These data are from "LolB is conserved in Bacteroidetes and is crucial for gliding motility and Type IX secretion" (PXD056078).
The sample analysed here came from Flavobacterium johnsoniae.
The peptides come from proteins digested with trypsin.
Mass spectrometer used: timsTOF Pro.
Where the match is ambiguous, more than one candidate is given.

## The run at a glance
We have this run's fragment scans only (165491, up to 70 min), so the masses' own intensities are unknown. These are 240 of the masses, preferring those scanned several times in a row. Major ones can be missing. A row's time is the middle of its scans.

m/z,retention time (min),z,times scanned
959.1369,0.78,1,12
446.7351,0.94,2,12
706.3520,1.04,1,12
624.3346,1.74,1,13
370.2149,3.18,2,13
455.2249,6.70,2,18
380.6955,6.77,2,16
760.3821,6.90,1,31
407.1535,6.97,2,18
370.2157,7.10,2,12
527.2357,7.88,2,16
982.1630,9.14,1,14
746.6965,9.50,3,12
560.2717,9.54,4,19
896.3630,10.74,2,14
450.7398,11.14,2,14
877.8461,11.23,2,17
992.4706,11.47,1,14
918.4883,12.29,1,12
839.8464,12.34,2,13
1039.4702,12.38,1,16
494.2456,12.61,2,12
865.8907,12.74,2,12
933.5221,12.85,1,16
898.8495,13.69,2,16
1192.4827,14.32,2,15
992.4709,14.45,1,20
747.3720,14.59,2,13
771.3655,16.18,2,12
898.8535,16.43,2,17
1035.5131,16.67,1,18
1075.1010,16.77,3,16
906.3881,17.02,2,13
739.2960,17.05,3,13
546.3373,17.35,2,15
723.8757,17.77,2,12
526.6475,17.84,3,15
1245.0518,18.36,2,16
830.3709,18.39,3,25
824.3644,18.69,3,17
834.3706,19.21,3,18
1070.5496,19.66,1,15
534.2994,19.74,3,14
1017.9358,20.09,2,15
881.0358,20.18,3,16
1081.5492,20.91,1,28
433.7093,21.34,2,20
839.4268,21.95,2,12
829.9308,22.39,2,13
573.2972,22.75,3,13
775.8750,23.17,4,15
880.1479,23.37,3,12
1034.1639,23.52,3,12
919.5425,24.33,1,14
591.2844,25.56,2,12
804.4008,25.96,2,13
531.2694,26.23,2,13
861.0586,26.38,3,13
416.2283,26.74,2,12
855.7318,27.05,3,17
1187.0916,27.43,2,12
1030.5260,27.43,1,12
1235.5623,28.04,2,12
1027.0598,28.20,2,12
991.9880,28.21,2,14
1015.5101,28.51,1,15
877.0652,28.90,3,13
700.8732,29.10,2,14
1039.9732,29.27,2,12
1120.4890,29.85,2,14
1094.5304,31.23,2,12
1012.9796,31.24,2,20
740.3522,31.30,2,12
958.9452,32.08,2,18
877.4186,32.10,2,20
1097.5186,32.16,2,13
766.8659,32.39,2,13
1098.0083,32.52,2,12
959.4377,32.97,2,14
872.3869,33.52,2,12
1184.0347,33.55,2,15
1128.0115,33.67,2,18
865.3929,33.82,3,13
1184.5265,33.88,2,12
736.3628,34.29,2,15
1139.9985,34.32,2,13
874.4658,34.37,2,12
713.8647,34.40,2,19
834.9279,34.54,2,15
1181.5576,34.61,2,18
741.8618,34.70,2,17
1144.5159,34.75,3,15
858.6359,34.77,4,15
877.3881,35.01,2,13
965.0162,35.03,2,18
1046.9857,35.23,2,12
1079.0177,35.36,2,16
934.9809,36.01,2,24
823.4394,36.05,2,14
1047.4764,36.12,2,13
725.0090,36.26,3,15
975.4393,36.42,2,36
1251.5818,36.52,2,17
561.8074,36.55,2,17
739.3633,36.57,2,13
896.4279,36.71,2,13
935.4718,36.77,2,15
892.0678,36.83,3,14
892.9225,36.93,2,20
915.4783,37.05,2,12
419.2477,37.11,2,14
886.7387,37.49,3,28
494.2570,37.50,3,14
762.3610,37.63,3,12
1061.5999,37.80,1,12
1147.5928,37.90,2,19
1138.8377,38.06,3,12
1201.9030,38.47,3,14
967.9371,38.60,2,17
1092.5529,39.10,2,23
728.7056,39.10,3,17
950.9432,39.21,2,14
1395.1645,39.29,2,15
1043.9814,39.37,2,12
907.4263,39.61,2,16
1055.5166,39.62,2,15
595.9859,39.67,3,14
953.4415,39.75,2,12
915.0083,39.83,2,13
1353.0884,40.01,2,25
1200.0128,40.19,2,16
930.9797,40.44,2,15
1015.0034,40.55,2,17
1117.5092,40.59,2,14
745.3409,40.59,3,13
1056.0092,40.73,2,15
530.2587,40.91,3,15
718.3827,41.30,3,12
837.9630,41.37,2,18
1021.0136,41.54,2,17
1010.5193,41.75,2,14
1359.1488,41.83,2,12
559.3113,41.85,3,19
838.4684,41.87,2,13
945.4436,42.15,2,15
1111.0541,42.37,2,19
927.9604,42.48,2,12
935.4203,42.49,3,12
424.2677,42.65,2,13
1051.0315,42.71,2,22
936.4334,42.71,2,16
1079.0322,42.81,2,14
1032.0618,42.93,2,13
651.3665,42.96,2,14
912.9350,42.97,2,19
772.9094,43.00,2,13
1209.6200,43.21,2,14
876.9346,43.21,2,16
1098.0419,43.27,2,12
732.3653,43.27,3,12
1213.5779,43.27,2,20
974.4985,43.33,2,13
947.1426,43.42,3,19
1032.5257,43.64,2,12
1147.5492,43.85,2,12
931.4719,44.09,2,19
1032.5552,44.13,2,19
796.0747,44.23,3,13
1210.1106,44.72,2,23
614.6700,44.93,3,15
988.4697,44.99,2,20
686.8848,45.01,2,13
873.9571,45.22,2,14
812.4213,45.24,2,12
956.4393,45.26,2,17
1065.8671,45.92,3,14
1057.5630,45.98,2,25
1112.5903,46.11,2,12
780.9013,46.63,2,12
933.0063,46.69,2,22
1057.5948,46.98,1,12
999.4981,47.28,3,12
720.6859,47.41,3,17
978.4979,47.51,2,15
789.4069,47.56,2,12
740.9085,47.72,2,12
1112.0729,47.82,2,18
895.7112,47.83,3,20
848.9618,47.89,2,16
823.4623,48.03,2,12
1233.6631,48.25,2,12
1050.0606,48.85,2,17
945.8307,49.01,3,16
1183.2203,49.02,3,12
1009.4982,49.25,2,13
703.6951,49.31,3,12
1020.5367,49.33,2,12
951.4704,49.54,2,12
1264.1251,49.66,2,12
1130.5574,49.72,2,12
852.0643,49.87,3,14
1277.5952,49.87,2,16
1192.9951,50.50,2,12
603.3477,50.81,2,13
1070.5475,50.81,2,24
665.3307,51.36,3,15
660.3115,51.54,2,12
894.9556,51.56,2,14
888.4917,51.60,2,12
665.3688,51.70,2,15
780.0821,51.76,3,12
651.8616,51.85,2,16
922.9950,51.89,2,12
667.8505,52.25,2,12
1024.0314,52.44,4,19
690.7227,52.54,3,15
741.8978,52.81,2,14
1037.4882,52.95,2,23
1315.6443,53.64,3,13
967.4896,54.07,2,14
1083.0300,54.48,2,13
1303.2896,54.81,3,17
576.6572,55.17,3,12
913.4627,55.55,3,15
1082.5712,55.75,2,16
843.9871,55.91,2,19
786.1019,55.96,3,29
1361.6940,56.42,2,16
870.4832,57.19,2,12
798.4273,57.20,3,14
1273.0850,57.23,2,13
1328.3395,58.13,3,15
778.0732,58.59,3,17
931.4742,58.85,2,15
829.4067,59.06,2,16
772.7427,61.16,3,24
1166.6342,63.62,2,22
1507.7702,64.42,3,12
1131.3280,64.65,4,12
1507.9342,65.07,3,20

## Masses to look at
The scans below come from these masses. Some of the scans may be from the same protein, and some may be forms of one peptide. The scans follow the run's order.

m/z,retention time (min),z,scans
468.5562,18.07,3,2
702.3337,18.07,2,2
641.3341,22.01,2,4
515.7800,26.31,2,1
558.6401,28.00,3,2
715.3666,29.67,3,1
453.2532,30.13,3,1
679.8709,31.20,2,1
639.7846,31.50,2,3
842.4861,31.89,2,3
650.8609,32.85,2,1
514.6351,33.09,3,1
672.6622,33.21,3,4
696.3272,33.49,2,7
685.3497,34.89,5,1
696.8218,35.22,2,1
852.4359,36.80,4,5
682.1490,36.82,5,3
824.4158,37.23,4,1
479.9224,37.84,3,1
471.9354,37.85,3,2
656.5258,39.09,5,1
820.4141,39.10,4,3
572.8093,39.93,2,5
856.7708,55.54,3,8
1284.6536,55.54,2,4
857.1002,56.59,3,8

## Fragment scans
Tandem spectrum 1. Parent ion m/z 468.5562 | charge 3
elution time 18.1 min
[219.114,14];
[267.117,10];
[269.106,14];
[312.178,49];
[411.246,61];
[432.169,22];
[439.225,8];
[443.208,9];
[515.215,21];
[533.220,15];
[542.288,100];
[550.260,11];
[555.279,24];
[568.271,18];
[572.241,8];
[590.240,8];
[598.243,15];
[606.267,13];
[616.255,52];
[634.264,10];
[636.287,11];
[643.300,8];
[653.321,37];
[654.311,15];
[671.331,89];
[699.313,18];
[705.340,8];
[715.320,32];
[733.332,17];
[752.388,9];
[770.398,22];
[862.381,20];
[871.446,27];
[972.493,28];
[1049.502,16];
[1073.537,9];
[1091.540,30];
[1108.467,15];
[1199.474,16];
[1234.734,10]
Matches: {"YMHTTVEMVHR": "99%"}
Source protein: Putative aminopeptidase FrvX (SAMN05444388_1213, A0A1M5VX48)
Identified fragments:
267.117: b4^2
269.106: internal-MH
312.178: y2
411.246: y3
432.169: b3
533.220: b4
542.288: y4
555.279: y9^2
606.267: b10-18^2
616.255: b5-18
634.264: b5
653.321: y5-18
654.311: y5-17
671.331: y5
705.340: a6
715.320: b6-18
733.332: b6
752.388: y6-18
770.398: y6
862.381: b7
871.446: y7
972.493: y8
1091.540: y9-18

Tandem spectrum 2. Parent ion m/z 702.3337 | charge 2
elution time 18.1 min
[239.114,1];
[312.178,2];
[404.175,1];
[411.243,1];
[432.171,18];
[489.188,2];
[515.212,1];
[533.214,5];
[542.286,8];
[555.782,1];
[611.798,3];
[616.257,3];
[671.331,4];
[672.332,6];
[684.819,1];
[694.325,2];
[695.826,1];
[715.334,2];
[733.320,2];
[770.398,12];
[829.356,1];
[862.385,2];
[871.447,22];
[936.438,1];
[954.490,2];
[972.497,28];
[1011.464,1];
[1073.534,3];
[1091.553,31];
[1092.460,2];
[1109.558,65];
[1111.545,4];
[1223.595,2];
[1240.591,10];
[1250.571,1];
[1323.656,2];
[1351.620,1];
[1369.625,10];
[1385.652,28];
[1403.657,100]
The same neutral mass as scan 1, at another charge and at about the same time. Shared peaks include scan 1's b7, y2, y3, y4, y5, y6, y7 and y8.
Matches: {"YMHTTVEMVHR": "99%"}
Source protein: Putative aminopeptidase FrvX (SAMN05444388_1213, A0A1M5VX48)
Identified fragments:
239.114: internal-HT
312.178: y2
404.175: a3
411.243: y3
432.171: b3
515.212: b4-18
533.214: b4
542.286: y4
611.798: y10-18^2
616.257: b5-18
671.331: y5
770.398: y6
862.385: b7
871.447: y7
954.490: y8-18
972.497: y8
1091.553: y9-18
1109.558: y9
1240.591: y10
1403.657: precursor

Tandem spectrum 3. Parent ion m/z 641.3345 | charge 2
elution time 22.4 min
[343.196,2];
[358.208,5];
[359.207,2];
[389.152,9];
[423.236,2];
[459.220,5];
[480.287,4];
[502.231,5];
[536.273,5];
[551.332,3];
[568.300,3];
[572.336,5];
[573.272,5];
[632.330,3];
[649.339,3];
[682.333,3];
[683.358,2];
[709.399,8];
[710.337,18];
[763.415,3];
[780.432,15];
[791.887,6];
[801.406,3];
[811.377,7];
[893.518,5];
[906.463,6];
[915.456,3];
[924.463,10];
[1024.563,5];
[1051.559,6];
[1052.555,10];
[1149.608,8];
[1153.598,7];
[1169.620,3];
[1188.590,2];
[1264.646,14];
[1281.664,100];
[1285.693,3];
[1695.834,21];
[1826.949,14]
Matches: {"GAEMIAHTIKPN": "99%"}
Source protein: Putative aminopeptidase FrvX (SAMN05444388_1213, A0A1M5VX48)
Identified fragments:
358.208: y3
389.152: b4
423.236: internal-IAHT
502.231: b5
568.300: y10-18^2
572.336: y5
573.272: b6
632.330: precursor-18^2
682.333: a7
709.399: y6
710.337: b7
763.415: y7-17
780.432: y7
811.377: b8
893.518: y8
906.463: b9-18
924.463: b9
1024.563: y9
1052.555: b10
1149.608: b11
1153.598: y10
1281.664: precursor

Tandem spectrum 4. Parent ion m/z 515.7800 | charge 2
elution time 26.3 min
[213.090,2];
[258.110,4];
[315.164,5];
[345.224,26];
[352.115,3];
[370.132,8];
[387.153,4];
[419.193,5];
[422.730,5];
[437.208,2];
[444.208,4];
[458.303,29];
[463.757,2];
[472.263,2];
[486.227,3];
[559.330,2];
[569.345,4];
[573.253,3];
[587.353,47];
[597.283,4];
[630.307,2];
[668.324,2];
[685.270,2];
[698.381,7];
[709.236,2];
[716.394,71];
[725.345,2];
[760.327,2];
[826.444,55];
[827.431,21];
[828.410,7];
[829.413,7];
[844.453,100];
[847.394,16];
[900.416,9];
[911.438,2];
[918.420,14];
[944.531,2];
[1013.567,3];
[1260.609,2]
Matches: {"SVQEEIGLR": "99%"}
Source protein: Putative aminopeptidase FrvX (SAMN05444388_1213, A0A1M5VX48)
Identified fragments:
258.110: internal-QE
315.164: b3
345.224: y3
387.153: internal-QEE
422.730: y7^2
444.208: b4
458.303: y4
472.263: y8^2
569.345: y5-18
573.253: b5
587.353: y5
668.324: b6-18
698.381: y6-18
716.394: y6
725.345: b7-18
826.444: y7-18
827.431: y7-17
844.453: y7

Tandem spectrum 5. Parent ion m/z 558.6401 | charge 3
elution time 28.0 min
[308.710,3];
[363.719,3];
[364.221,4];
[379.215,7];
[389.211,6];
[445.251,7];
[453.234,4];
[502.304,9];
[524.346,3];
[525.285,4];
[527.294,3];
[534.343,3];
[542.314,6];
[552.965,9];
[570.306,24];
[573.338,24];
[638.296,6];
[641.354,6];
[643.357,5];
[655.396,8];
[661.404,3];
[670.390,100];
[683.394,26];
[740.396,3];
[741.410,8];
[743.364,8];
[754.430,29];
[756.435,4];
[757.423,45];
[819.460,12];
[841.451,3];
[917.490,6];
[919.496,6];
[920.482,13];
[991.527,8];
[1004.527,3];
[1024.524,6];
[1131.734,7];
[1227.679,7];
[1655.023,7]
Matches: {"MGKGPVIAYSPAIQNK": "99%"}
Source protein: Putative aminopeptidase FrvX (SAMN05444388_1213, A0A1M5VX48)
Identified fragments:
379.215: y7^2
389.211: y3
453.234: b5-18
502.304: y4
542.314: a6
552.965: precursor-17^3
570.306: b6
573.338: y5
643.357: b13^2
655.396: a7
670.390: y6
683.394: b7
740.396: y7-17
754.430: b8
757.423: y7
917.490: b9
920.482: y8
991.527: y9
1004.527: b10

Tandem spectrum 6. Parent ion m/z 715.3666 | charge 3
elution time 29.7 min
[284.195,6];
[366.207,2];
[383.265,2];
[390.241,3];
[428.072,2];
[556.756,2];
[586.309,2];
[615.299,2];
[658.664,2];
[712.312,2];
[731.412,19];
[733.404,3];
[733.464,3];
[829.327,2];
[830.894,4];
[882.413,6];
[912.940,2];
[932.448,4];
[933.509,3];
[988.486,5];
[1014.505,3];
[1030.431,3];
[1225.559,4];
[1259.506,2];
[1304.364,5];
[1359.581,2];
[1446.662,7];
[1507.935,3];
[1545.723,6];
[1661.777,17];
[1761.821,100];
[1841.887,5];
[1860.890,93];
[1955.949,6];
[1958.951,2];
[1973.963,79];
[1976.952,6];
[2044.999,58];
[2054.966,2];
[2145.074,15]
Matches: {"VAIVTDVC[+57.0215]HDTTTPMIDKK": "98%"}
Source protein: Putative aminopeptidase FrvX (SAMN05444388_1213, A0A1M5VX48)
Identified fragments:
284.195: b3
366.207: y6^2
383.265: b4
390.241: y3
658.664: y17^3
731.412: y6
830.894: y14^2
933.509: y8
1014.505: y18-17^2
1446.662: y12
1545.723: y13
1761.821: y15
1860.890: y16
1955.949: y17-18
1973.963: y17
2044.999: y18

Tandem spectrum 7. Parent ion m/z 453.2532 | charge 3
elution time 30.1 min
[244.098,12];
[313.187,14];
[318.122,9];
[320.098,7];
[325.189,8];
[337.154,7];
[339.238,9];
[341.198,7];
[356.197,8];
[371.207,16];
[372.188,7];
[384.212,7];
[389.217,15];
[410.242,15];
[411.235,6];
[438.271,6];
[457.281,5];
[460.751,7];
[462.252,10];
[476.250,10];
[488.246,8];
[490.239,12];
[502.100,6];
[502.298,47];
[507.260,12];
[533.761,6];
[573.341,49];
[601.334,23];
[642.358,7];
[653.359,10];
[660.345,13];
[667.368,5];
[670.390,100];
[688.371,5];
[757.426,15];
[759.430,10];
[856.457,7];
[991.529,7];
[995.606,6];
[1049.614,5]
Relative to scan 5, this peptide measures about 316.16 Da lighter. Recurring here: that scan's y3, y4, y5, y6, y7 and y9. Moved by the same mass: that scan's b8 to 438.271 (b5 here), b9 to 601.334 (b6 here), b10 to 688.371 (b7 here).
Matches: {"GPVIAYSPAIQNK": "99%"}
Source protein: Putative aminopeptidase FrvX (SAMN05444388_1213, A0A1M5VX48)
Identified fragments:
313.187: internal-AIQ
356.197: internal-IQN
371.207: y3-18
372.188: y3-17
389.217: y3
410.242: internal-PAIQ
438.271: b5
460.751: y8^2
502.298: y4
573.341: y5
601.334: b6
642.358: y12-17^2
653.359: y6-17
670.390: y6
688.371: b7
757.426: y7
856.457: b9
991.529: y9

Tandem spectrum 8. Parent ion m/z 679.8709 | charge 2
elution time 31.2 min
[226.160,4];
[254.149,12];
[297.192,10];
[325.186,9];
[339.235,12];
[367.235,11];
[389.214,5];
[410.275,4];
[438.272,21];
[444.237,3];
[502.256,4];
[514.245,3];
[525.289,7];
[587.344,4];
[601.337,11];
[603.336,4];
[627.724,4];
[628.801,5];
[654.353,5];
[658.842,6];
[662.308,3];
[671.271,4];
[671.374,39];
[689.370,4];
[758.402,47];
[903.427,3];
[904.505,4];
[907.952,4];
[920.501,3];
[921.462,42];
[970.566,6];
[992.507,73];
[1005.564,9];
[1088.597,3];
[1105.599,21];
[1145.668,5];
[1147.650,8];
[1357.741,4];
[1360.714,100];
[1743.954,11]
Matches: {"GPVIAYSPAIQN[+0.9840]K": "45%", "GPVIAYSPAIQ[+0.9840]NK": "15%"}
Localization is not certain.
Source protein: Putative aminopeptidase FrvX (SAMN05444388_1213, A0A1M5VX48), if the peptide is right
Identified fragments under the best match:
254.149: b3
367.235: b4
410.275: a5
438.272: b5
601.337: b6
654.353: y6-17
671.374: y6
758.402: y7
921.462: y8
992.507: y9
1105.599: y10

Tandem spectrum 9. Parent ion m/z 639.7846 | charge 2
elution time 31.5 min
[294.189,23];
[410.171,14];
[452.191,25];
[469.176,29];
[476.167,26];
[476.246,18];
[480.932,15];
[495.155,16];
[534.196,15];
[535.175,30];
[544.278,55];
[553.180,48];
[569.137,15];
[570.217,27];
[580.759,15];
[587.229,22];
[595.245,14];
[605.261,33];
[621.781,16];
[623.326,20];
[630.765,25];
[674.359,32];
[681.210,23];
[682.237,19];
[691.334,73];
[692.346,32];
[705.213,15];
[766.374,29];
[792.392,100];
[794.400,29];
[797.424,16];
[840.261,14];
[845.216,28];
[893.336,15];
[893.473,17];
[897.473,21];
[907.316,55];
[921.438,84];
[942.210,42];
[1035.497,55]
Matches: {"ENNETFSYFK": "99%"}
Source protein: Putative aminopeptidase FrvX (SAMN05444388_1213, A0A1M5VX48)
Identified fragments:
469.176: b4-18
544.278: y4
570.217: b5-18
691.334: y5
792.392: y6
921.438: y7
1035.497: y8

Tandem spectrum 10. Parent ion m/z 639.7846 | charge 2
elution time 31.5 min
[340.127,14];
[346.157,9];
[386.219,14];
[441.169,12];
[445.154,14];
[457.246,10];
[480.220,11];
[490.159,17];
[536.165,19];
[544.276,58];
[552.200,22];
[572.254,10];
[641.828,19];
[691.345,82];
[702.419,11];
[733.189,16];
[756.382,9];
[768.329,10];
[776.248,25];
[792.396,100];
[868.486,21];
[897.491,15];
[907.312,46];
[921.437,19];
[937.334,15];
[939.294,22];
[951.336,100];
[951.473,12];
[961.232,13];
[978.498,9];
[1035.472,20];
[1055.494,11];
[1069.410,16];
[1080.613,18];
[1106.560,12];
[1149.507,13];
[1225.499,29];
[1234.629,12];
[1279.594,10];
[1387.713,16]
The same precursor as scan 9 and at about the same time. The peaks in common include scan 9's y4, y5, y6 and y7.
Matches: {"ENNETFSYFK": "99%"}
Source protein: Putative aminopeptidase FrvX (SAMN05444388_1213, A0A1M5VX48)
Identified fragments:
340.127: b3-18
457.246: y3
544.276: y4
691.345: y5
792.396: y6
921.437: y7
1035.472: y8
1149.507: y9

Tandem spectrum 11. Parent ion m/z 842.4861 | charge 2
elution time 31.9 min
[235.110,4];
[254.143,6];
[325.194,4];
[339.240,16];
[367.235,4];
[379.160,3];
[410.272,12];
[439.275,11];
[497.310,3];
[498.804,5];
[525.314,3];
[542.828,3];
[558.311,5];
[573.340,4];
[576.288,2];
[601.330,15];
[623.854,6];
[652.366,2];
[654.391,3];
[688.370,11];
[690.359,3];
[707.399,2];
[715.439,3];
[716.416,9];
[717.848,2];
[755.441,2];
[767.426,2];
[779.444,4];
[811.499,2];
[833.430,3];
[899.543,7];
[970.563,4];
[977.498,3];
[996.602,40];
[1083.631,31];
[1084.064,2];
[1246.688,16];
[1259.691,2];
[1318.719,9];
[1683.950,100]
Matches: {"GPVIAYSPAIQNK[+57.0215]LR": "35%"}
Source protein: Putative aminopeptidase FrvX (SAMN05444388_1213, A0A1M5VX48), if the peptide is right
Identified fragments:
339.240: a4
367.235: b4
498.804: y8^2
573.340: a6
601.330: b6
623.854: y10^2
688.370: b7
707.399: y12-17^2
899.543: y7
996.602: y8
1083.631: y9
1246.688: y10
1683.950: precursor

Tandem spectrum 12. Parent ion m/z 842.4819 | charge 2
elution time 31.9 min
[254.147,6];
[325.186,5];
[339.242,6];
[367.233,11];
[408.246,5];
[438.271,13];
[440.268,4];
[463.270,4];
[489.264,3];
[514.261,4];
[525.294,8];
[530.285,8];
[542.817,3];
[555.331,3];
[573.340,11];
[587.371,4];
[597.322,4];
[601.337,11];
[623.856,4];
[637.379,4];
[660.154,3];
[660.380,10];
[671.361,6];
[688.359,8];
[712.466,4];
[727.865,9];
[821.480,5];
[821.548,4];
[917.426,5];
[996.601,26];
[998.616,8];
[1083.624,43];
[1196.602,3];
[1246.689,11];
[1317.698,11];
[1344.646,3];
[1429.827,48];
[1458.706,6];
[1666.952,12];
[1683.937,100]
Matches: {"GPVIAYSPAIQNK[+57.0215]LR": "35%"}
Source protein: Putative aminopeptidase FrvX (SAMN05444388_1213, A0A1M5VX48), if the peptide is right
Identified fragments:
254.147: b3
367.233: b4
438.271: b5
573.340: a6
587.371: y4
601.337: b6
623.856: y10^2
688.359: b7
996.601: y8
1083.624: y9
1246.689: y10

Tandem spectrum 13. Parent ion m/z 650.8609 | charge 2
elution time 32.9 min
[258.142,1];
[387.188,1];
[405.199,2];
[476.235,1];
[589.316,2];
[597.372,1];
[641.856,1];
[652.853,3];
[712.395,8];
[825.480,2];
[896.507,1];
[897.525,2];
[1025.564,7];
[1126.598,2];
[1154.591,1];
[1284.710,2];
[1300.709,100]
Matches: {"RDLIVDIAEEK": "99%"}
Source protein: Putative aminopeptidase FrvX (SAMN05444388_1213, A0A1M5VX48)
Identified fragments:
258.142: y2-18
387.188: y3-18
405.199: y3
476.235: y4
589.316: y5
597.372: b5
641.856: precursor-18^2
712.395: b6
825.480: b7
896.507: b8
1025.564: b9
1126.598: y10-18
1154.591: b10
1300.709: precursor

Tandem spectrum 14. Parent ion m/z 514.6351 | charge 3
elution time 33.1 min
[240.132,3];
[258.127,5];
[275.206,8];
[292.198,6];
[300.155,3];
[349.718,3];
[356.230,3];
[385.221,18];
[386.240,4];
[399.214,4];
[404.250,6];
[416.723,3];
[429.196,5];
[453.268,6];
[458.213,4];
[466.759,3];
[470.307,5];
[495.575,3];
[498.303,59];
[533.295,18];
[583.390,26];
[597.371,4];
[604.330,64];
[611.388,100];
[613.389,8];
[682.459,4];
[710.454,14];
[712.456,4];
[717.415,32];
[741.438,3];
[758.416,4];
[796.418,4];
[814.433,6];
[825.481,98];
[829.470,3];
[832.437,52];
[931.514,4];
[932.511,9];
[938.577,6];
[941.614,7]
Matches: {"LRDLIVDIAEEKK": "99%"}
Source protein: Putative aminopeptidase FrvX (SAMN05444388_1213, A0A1M5VX48)
Identified fragments:
275.206: y2
300.155: internal-DIA
385.221: b3
386.240: y3-18
404.250: y3
416.723: y7^2
429.196: internal-DIAE
470.307: a4
498.303: b4
533.295: y4
583.390: a5
604.330: y5
611.388: b5
682.459: a6
710.454: b6
717.415: y6
814.433: y7-18
825.481: b7
832.437: y7
931.514: y8
938.577: b8

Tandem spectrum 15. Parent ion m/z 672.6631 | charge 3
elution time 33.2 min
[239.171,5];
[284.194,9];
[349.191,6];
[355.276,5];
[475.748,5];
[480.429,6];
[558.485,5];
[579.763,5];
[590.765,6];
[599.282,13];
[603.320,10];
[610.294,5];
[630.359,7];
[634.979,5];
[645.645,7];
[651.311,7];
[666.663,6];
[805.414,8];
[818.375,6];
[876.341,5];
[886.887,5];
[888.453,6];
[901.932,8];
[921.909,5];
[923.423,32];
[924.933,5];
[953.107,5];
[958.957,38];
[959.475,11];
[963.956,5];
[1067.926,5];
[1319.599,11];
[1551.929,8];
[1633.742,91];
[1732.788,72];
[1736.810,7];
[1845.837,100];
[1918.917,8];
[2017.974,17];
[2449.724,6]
Relative to scan 6, the neutral mass is about 128.11 Da lighter. Shared peaks include scan 6's b3. Moved by the same mass: that scan's y8 to 805.414 (y7 here), y15 to 1633.742 (y14 here), y16 to 1732.788 (y15 here), y17 to 1845.837 (y16 here).
Matches: {"VAIVTDVC[+57.0215]HDTTTPMIDK": "90%"}
Source protein: Putative aminopeptidase FrvX (SAMN05444388_1213, A0A1M5VX48)
Identified fragments:
284.194: b3
603.320: y5
666.663: precursor-18^3
805.414: y7
888.453: y8-18
923.423: y16^2
958.957: y17^2
1633.742: y14
1732.788: y15
1736.810: b16-18
1845.837: y16

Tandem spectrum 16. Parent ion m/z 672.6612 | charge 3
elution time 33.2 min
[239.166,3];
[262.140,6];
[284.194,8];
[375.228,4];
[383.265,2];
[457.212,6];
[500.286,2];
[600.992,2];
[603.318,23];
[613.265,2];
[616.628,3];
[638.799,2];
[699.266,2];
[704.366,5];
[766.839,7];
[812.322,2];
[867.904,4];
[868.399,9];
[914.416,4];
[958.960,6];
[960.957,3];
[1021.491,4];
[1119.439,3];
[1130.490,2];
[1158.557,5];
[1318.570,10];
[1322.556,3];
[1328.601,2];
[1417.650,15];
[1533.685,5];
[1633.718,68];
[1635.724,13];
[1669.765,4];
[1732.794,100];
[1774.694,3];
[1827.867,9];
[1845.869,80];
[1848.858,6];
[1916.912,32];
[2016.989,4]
The same precursor as scan 15 and at about the same time. The peaks in common include scan 15's b3, y5, y14, y15, y16 and y17^2.
Matches: {"VAIVTDVC[+57.0215]HDTTTPMIDK": "99%"}
Source protein: Putative aminopeptidase FrvX (SAMN05444388_1213, A0A1M5VX48)
Identified fragments:
262.140: y2
284.194: b3
375.228: y3
383.265: b4
457.212: internal-PMID
603.318: y5
704.366: y6
766.839: y13^2
958.960: y17^2
1021.491: y9
1158.557: y10
1318.570: y11
1417.650: y12
1633.718: y14
1732.794: y15
1827.867: y16-18
1845.869: y16
1916.912: y17

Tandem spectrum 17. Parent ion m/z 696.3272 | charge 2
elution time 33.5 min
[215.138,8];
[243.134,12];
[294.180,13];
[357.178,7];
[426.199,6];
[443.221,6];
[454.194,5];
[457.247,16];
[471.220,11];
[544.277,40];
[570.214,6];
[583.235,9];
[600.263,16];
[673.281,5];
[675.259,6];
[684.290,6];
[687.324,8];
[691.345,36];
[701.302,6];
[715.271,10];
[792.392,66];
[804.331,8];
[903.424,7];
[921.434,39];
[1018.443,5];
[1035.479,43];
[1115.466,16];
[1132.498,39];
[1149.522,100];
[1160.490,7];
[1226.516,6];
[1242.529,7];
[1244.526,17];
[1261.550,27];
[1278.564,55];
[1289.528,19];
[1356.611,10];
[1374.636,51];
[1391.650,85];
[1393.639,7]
Relative to scan 9, the neutral mass is about 113.09 Da heavier. Shared peaks include that scan's y4, y5, y6, y7 and y8.
Matches: {"IENNETFSYFK": "99%"}
Source protein: Putative aminopeptidase FrvX (SAMN05444388_1213, A0A1M5VX48)
Identified fragments:
215.138: a2
243.134: b2
294.180: y2
357.178: b3
454.194: b4-17
457.247: y3
471.220: b4
544.277: y4
583.235: b5-17
600.263: b5
684.290: b6-17
687.324: precursor-18^2
691.345: y5
792.392: y6
903.424: y7-18
921.434: y7
1018.443: y8-17
1035.479: y8
1132.498: y9-17
1149.522: y9
1278.564: y10
1391.650: precursor

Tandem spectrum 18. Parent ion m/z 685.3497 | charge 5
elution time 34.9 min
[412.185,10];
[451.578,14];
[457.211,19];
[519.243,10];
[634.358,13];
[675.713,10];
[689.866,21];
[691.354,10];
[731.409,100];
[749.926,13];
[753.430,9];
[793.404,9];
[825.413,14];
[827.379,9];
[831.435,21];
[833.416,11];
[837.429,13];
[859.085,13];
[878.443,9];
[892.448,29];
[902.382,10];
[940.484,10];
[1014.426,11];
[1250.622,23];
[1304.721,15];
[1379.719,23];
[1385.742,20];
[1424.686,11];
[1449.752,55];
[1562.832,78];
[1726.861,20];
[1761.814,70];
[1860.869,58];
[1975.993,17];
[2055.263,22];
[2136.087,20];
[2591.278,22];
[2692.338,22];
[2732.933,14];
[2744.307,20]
Compared with scan 6, this peptide measures about 1278.63 Da heavier. The peaks in common include that scan's y6, y15 and y16. Shifted by that mass: scan 6's b3 to 1562.832 (b15 here).
Matches: {"GAEM[+15.9949]IAHTIKPNVAIVTDVC[+57.0215]HDTTTPMIDKK": "90%"}
Source protein: Putative aminopeptidase FrvX (SAMN05444388_1213, A0A1M5VX48)
Identified fragments:
457.211: internal-PMID
634.358: y5
689.866: b13^2
731.409: y6
827.379: b8
1449.752: b14
1562.832: b15
1761.814: y15
1860.869: y16
2591.278: b24
2692.338: b25

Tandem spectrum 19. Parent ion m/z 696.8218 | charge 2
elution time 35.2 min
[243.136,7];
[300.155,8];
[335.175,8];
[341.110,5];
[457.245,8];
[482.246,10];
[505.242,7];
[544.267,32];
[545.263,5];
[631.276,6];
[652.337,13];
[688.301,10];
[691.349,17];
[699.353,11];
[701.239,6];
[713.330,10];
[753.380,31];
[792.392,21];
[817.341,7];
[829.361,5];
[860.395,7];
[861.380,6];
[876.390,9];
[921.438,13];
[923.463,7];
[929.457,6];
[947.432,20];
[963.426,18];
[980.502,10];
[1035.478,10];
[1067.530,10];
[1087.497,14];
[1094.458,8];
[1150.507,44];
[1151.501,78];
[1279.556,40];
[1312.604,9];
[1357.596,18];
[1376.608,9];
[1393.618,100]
Against scan 17, this peptide measures about 0.99 Da heavier. The peaks in common include that scan's b2, y3, y5, y6, y7 and y8. Shifted by that mass: scan 17's y9 to 1150.507, y10 to 1279.556.
Matches: {"IEN[+0.9840]NETFSYFK": "95%"}
Source protein: Putative aminopeptidase FrvX (SAMN05444388_1213, A0A1M5VX48)
Identified fragments:
243.136: b2
457.245: y3
631.276: y10-18^2
688.301: precursor-17^2
691.349: y5
792.392: y6
921.438: y7
1035.478: y8
1150.507: y9
1279.556: y10

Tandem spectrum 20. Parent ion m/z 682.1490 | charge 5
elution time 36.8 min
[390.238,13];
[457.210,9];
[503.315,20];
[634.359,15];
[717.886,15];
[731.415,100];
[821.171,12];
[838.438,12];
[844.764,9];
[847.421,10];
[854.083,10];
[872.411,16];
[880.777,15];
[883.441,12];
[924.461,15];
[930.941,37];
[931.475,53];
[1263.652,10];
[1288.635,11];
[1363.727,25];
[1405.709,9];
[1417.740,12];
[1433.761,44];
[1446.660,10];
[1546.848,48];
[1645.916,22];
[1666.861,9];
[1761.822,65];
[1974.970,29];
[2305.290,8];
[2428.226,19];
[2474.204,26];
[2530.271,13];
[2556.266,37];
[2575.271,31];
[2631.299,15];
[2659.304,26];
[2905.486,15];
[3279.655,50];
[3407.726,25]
Relative to scan 18, the neutral mass is about 16.00 Da lighter. The peaks in common include scan 18's y5, y6 and y15. Shifted by that mass: that scan's b14 to 1433.761, b15 to 1546.848, b24 to 2575.271.
Matches: {"GAEMIAHTIKPNVAIVTDVC[+57.0215]HDTTTPMIDKK": "90%"}
Source protein: Putative aminopeptidase FrvX (SAMN05444388_1213, A0A1M5VX48)
Identified fragments:
390.238: y3
457.210: internal-PMID
503.315: y4
634.359: y5
731.415: y6
872.411: y15-18^2
924.461: b9
930.941: y16^2
1263.652: b12
1417.740: y25^2
1433.761: b14
1446.660: y12
1546.848: b15
1645.916: b16
1666.861: y30-17^2
1761.822: y15
2474.204: b23
2575.271: b24
2659.304: b25-17
2905.486: y26

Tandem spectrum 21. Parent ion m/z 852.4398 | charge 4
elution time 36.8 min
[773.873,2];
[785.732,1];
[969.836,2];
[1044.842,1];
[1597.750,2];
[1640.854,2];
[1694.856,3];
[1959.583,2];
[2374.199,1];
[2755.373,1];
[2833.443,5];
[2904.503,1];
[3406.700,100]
Matches: {"GAEMIAHTIKPNVAIVTDVC[+57.0215]HDTTTPMIDKK": "60%"}
Source protein: Putative aminopeptidase FrvX (SAMN05444388_1213, A0A1M5VX48), if the peptide is right
Identified fragments:
785.732: y21^3
1044.842: b29^3
2755.373: b26-18
3406.700: precursor

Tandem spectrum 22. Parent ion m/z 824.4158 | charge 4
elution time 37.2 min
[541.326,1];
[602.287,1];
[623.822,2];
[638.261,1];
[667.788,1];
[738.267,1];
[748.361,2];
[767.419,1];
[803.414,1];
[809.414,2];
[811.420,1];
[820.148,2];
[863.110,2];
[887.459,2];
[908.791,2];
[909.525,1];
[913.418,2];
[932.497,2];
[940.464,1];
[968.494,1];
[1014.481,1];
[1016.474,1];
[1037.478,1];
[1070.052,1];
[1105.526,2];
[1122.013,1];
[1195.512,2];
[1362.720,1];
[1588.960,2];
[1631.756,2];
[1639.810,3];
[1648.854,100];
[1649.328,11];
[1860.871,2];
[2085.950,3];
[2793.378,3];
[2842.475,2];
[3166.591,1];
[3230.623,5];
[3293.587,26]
Matches: {"GAEMIAHTIKPNVAIVTDVC[+57.0215]HDTTTPM[+15.9949]IDK": "60%"}
Source protein: Putative aminopeptidase FrvX (SAMN05444388_1213, A0A1M5VX48), if the peptide is right
Identified fragments:
602.287: y5-17
623.822: b12-17^2
667.788: y11^2
748.361: y20^3
820.148: precursor-17^4
1016.474: y18^2
1037.478: y9
1362.720: b13
2793.378: y25
2842.475: y26-64
3166.591: y28

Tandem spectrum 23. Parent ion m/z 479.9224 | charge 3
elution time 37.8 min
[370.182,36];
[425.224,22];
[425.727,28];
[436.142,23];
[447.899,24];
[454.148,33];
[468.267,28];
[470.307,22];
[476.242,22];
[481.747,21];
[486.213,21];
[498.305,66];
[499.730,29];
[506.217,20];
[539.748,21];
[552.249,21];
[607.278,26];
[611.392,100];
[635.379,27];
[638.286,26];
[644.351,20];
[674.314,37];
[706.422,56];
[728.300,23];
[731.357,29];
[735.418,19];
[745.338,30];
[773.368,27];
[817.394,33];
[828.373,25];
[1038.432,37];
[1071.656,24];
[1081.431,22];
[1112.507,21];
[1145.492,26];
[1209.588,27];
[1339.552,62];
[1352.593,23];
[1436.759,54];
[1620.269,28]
Matches: {"LRDLIVDIAEEK plus an aluminium ion in place of three protons (+23.958 Da), site not determined": "40%"}
Source protein: Putative aminopeptidase FrvX (SAMN05444388_1213, A0A1M5VX48), if the peptide is right
Identified fragments:
425.224: b7^2
470.307: a4
476.242: y4
498.305: b4
611.392: b5
728.300: y6

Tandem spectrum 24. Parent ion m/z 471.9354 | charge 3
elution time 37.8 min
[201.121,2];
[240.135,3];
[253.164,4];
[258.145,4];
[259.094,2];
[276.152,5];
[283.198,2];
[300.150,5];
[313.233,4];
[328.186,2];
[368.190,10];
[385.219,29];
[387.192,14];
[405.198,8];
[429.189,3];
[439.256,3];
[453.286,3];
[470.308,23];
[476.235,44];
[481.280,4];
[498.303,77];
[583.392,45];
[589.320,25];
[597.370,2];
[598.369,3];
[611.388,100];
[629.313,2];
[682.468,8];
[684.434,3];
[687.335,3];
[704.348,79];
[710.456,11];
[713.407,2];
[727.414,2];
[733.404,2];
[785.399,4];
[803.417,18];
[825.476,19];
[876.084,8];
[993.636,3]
Compared with scan 13, the neutral mass is about 113.08 Da heavier. Recurring here: scan 13's y3, y4 and y5. Shifted by that mass: that scan's b5 to 710.456 (b6 here), b6 to 825.476 (b7 here).
Matches: {"LRDLIVDIAEEK": "99%"}
Source protein: Putative aminopeptidase FrvX (SAMN05444388_1213, A0A1M5VX48)
Identified fragments:
253.164: b2-17
258.145: y2-18
259.094: internal-EE
276.152: y2
328.186: internal-IVD
368.190: b3-17
385.219: b3
387.192: y3-18
405.198: y3
470.308: a4
476.235: y4
481.280: b4-17
498.303: b4
583.392: a5
589.320: y5
611.388: b5
704.348: y6
710.456: b6
785.399: y7-18
803.417: y7
825.476: b7

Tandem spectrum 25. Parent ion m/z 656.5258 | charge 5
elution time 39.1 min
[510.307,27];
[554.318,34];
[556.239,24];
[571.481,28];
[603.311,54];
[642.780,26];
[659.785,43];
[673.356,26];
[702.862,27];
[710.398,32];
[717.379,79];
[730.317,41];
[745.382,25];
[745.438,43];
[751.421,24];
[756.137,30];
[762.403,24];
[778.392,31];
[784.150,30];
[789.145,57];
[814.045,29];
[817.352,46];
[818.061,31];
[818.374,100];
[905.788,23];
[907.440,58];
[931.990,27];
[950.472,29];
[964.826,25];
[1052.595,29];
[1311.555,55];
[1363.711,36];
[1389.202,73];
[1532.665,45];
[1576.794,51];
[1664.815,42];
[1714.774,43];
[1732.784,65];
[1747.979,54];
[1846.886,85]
Matches: {"GAEMIAHTIKPNVAIVTDVC[+57.0215]HDTTTPMIDK": "60%"}
Source protein: Putative aminopeptidase FrvX (SAMN05444388_1213, A0A1M5VX48), if the peptide is right
Identified fragments:
603.311: y5
659.785: y11^2
673.356: b13-17^2
717.379: b14^2
817.352: y14^2
1389.202: y25^2
1532.665: y13
1714.774: y15-18
1732.784: y15

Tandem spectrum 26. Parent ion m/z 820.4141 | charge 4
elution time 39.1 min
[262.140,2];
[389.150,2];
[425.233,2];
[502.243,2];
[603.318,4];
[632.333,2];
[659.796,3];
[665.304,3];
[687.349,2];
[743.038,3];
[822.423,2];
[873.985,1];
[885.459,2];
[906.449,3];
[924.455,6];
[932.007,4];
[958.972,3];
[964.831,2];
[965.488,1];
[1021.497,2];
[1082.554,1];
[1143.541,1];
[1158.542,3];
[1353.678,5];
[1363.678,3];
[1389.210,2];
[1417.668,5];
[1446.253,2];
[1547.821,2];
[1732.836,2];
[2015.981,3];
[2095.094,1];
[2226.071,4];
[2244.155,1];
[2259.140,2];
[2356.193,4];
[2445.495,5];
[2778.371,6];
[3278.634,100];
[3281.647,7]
Compared with scan 16, this peptide measures about 1262.67 Da heavier. Recurring here: that scan's y2, y5, y9, y10, y12 and y17^2.
Matches: {"GAEMIAHTIKPNVAIVTDVC[+57.0215]HDTTTPMIDK": "99%"}
Source protein: Putative aminopeptidase FrvX (SAMN05444388_1213, A0A1M5VX48)
Identified fragments:
262.140: y2
389.150: b4
502.243: b5
603.318: y5
632.333: b12^2
659.796: y11^2
687.349: y6-17
743.038: y20^3
873.985: b17^2
906.449: y8
924.455: b9
958.972: y17^2
1021.497: y9
1158.542: y10
1353.678: y24^2
1389.210: y25^2
1417.668: y12
2015.981: y18
3278.634: precursor

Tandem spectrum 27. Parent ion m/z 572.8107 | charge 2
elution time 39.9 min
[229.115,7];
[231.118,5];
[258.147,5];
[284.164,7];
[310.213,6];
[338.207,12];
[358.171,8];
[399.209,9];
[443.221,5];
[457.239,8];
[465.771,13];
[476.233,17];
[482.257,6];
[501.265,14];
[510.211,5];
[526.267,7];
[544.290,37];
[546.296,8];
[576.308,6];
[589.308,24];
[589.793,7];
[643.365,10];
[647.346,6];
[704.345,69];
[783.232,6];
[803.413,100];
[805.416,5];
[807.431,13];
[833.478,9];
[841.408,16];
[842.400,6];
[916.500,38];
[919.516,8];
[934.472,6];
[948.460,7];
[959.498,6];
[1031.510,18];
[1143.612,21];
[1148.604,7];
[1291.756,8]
Relative to scan 24, the neutral mass is about 269.18 Da lighter. The peaks in common include scan 24's y4, y5, y6 and y7.
Matches: {"DLIVDIAEEK": "99%"}
Source protein: Putative aminopeptidase FrvX (SAMN05444388_1213, A0A1M5VX48)
Identified fragments:
229.115: b2
258.147: y2-18
476.233: y4
589.308: y5
704.345: y6
803.413: y7
916.500: y8

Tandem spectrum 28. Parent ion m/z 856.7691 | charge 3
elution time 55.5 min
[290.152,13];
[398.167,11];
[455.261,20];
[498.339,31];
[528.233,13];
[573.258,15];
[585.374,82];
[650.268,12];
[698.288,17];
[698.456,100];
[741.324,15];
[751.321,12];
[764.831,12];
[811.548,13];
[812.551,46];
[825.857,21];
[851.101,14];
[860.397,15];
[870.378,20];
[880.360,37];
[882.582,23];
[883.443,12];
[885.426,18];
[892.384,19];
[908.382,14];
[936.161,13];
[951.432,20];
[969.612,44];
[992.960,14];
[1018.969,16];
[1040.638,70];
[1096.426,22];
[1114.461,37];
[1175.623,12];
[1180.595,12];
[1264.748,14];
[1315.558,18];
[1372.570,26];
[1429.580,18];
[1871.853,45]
Matches: {"ATGTDTDAFAYSNGGVASALISLPLR": "90%"}
Source protein: Putative aminopeptidase FrvX (SAMN05444388_1213, A0A1M5VX48)
Identified fragments:
290.152: internal-AFA
498.339: y4
585.374: y5
698.456: y6
811.548: y7
851.101: precursor-17^3
880.360: b9
882.582: y8
969.612: y9
1040.638: y10
1114.461: b11
1315.558: b13
1372.570: b14
1429.580: b15

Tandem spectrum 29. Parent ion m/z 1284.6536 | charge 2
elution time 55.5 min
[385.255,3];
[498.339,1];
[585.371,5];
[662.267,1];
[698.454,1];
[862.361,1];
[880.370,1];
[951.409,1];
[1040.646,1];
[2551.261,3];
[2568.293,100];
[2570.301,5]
The same neutral mass as scan 28, in a different charge state and at about the same time. The peaks in common include scan 28's b9, y4, y5, y6 and y10.
Matches: {"ATGTDTDAFAYSNGGVASALISLPLR": "90%"}
Source protein: Putative aminopeptidase FrvX (SAMN05444388_1213, A0A1M5VX48)
Identified fragments:
385.255: y3
498.339: y4
585.371: y5
662.267: b7
698.454: y6
862.361: b9-18
880.370: b9
951.409: b10
1040.646: y10
2568.293: precursor

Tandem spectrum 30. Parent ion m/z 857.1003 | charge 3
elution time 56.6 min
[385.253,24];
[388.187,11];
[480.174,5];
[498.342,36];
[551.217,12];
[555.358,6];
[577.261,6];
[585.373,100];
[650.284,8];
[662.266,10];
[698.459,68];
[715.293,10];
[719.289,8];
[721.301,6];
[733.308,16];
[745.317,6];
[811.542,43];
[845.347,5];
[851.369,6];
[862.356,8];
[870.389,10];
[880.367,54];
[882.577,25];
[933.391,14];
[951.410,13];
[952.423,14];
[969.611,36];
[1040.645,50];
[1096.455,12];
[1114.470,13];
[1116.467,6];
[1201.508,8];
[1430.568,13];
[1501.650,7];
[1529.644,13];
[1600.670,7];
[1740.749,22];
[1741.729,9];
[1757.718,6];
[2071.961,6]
Against scan 29, this peptide measures about 0.99 Da heavier. Recurring here: that scan's b7, b9, b10, y3, y4, y5, y6 and y10.
Matches: {"ATGTDTDAFAYSN[+0.9840]GGVASALISLPLR": "95%"}
Source protein: Putative aminopeptidase FrvX (SAMN05444388_1213, A0A1M5VX48)
Identified fragments:
385.253: y3
498.342: y4
585.373: y5
662.266: b7
698.459: y6
715.293: b8-18
733.308: b8
811.542: y7
862.356: b9-18
880.367: b9
882.577: y8
933.391: b10-18
951.410: b10
969.611: y9
1040.645: y10
1096.455: b11-18
1114.470: b11
1201.508: b12
1430.568: b15
1501.650: a16
1529.644: b16
1600.670: b17
1740.749: b19-18
1741.729: b19-17
2071.961: b22

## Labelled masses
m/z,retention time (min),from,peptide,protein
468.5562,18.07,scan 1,YMHTTVEMVHR,Putative aminopeptidase FrvX (A0A1M5VX48)
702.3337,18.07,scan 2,YMHTTVEMVHR,Putative aminopeptidase FrvX (A0A1M5VX48)
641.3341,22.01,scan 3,GAEMIAHTIKPN,Putative aminopeptidase FrvX (A0A1M5VX48)
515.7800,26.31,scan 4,SVQEEIGLR,Putative aminopeptidase FrvX (A0A1M5VX48)
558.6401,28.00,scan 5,MGKGPVIAYSPAIQNK,Putative aminopeptidase FrvX (A0A1M5VX48)
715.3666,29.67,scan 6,VAIVTDVC[+57.0215]HDTTTPMIDKK,Putative aminopeptidase FrvX (A0A1M5VX48)
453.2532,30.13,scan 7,GPVIAYSPAIQNK,Putative aminopeptidase FrvX (A0A1M5VX48)
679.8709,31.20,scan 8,GPVIAYSPAIQN[+0.9840]K (only a guess),"Putative aminopeptidase FrvX (A0A1M5VX48), if the peptide is right"
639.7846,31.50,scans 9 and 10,ENNETFSYFK,Putative aminopeptidase FrvX (A0A1M5VX48)
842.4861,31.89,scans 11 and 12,GPVIAYSPAIQNK[+57.0215]LR (only a guess),"Putative aminopeptidase FrvX (A0A1M5VX48), if the peptide is right"
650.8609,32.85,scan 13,RDLIVDIAEEK,Putative aminopeptidase FrvX (A0A1M5VX48)
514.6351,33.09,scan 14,LRDLIVDIAEEKK,Putative aminopeptidase FrvX (A0A1M5VX48)
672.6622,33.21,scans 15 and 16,VAIVTDVC[+57.0215]HDTTTPMIDK,Putative aminopeptidase FrvX (A0A1M5VX48)
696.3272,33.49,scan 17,IENNETFSYFK,Putative aminopeptidase FrvX (A0A1M5VX48)
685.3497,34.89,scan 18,GAEM[+15.9949]IAHTIKPNVAIVTDVC[+57.0215]HDTTTPMIDKK,Putative aminopeptidase FrvX (A0A1M5VX48)
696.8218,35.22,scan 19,IEN[+0.9840]NETFSYFK,Putative aminopeptidase FrvX (A0A1M5VX48)
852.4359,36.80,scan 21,GAEMIAHTIKPNVAIVTDVC[+57.0215]HDTTTPMIDKK (uncertain),"Putative aminopeptidase FrvX (A0A1M5VX48), if the peptide is right"
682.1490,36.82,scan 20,GAEMIAHTIKPNVAIVTDVC[+57.0215]HDTTTPMIDKK,Putative aminopeptidase FrvX (A0A1M5VX48)
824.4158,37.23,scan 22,GAEMIAHTIKPNVAIVTDVC[+57.0215]HDTTTPM[+15.9949]IDK (uncertain),"Putative aminopeptidase FrvX (A0A1M5VX48), if the peptide is right"
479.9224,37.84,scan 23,"LRDLIVDIAEEK and an aluminium ion in place of three protons (+23.958 Da), position not fixed by the fragments (only a guess)","Putative aminopeptidase FrvX (A0A1M5VX48), if the peptide is right"
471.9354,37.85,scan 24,LRDLIVDIAEEK,Putative aminopeptidase FrvX (A0A1M5VX48)
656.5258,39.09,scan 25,GAEMIAHTIKPNVAIVTDVC[+57.0215]HDTTTPMIDK (uncertain),"Putative aminopeptidase FrvX (A0A1M5VX48), if the peptide is right"
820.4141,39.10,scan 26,GAEMIAHTIKPNVAIVTDVC[+57.0215]HDTTTPMIDK,Putative aminopeptidase FrvX (A0A1M5VX48)
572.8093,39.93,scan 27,DLIVDIAEEK,Putative aminopeptidase FrvX (A0A1M5VX48)
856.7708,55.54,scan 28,ATGTDTDAFAYSNGGVASALISLPLR,Putative aminopeptidase FrvX (A0A1M5VX48)
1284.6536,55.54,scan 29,ATGTDTDAFAYSNGGVASALISLPLR,Putative aminopeptidase FrvX (A0A1M5VX48)
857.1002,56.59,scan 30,ATGTDTDAFAYSN[+0.9840]GGVASALISLPLR,Putative aminopeptidase FrvX (A0A1M5VX48)

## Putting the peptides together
- Scans 1, 2, 3, 4, 5, 6, 7, 9, 10, 13, 14, 15, 16, 17, 18, 19, 20, 24, 26, 27, 28, 29 and 30: 16 peptides of Putative aminopeptidase FrvX (SAMN05444388_1213, A0A1M5VX48). These scans cover residues 214-253, 260-288, 299-335 and 352-362 of its 362 residues. Scans 8, 11, 12, 21, 22, 23 and 25 may belong here too.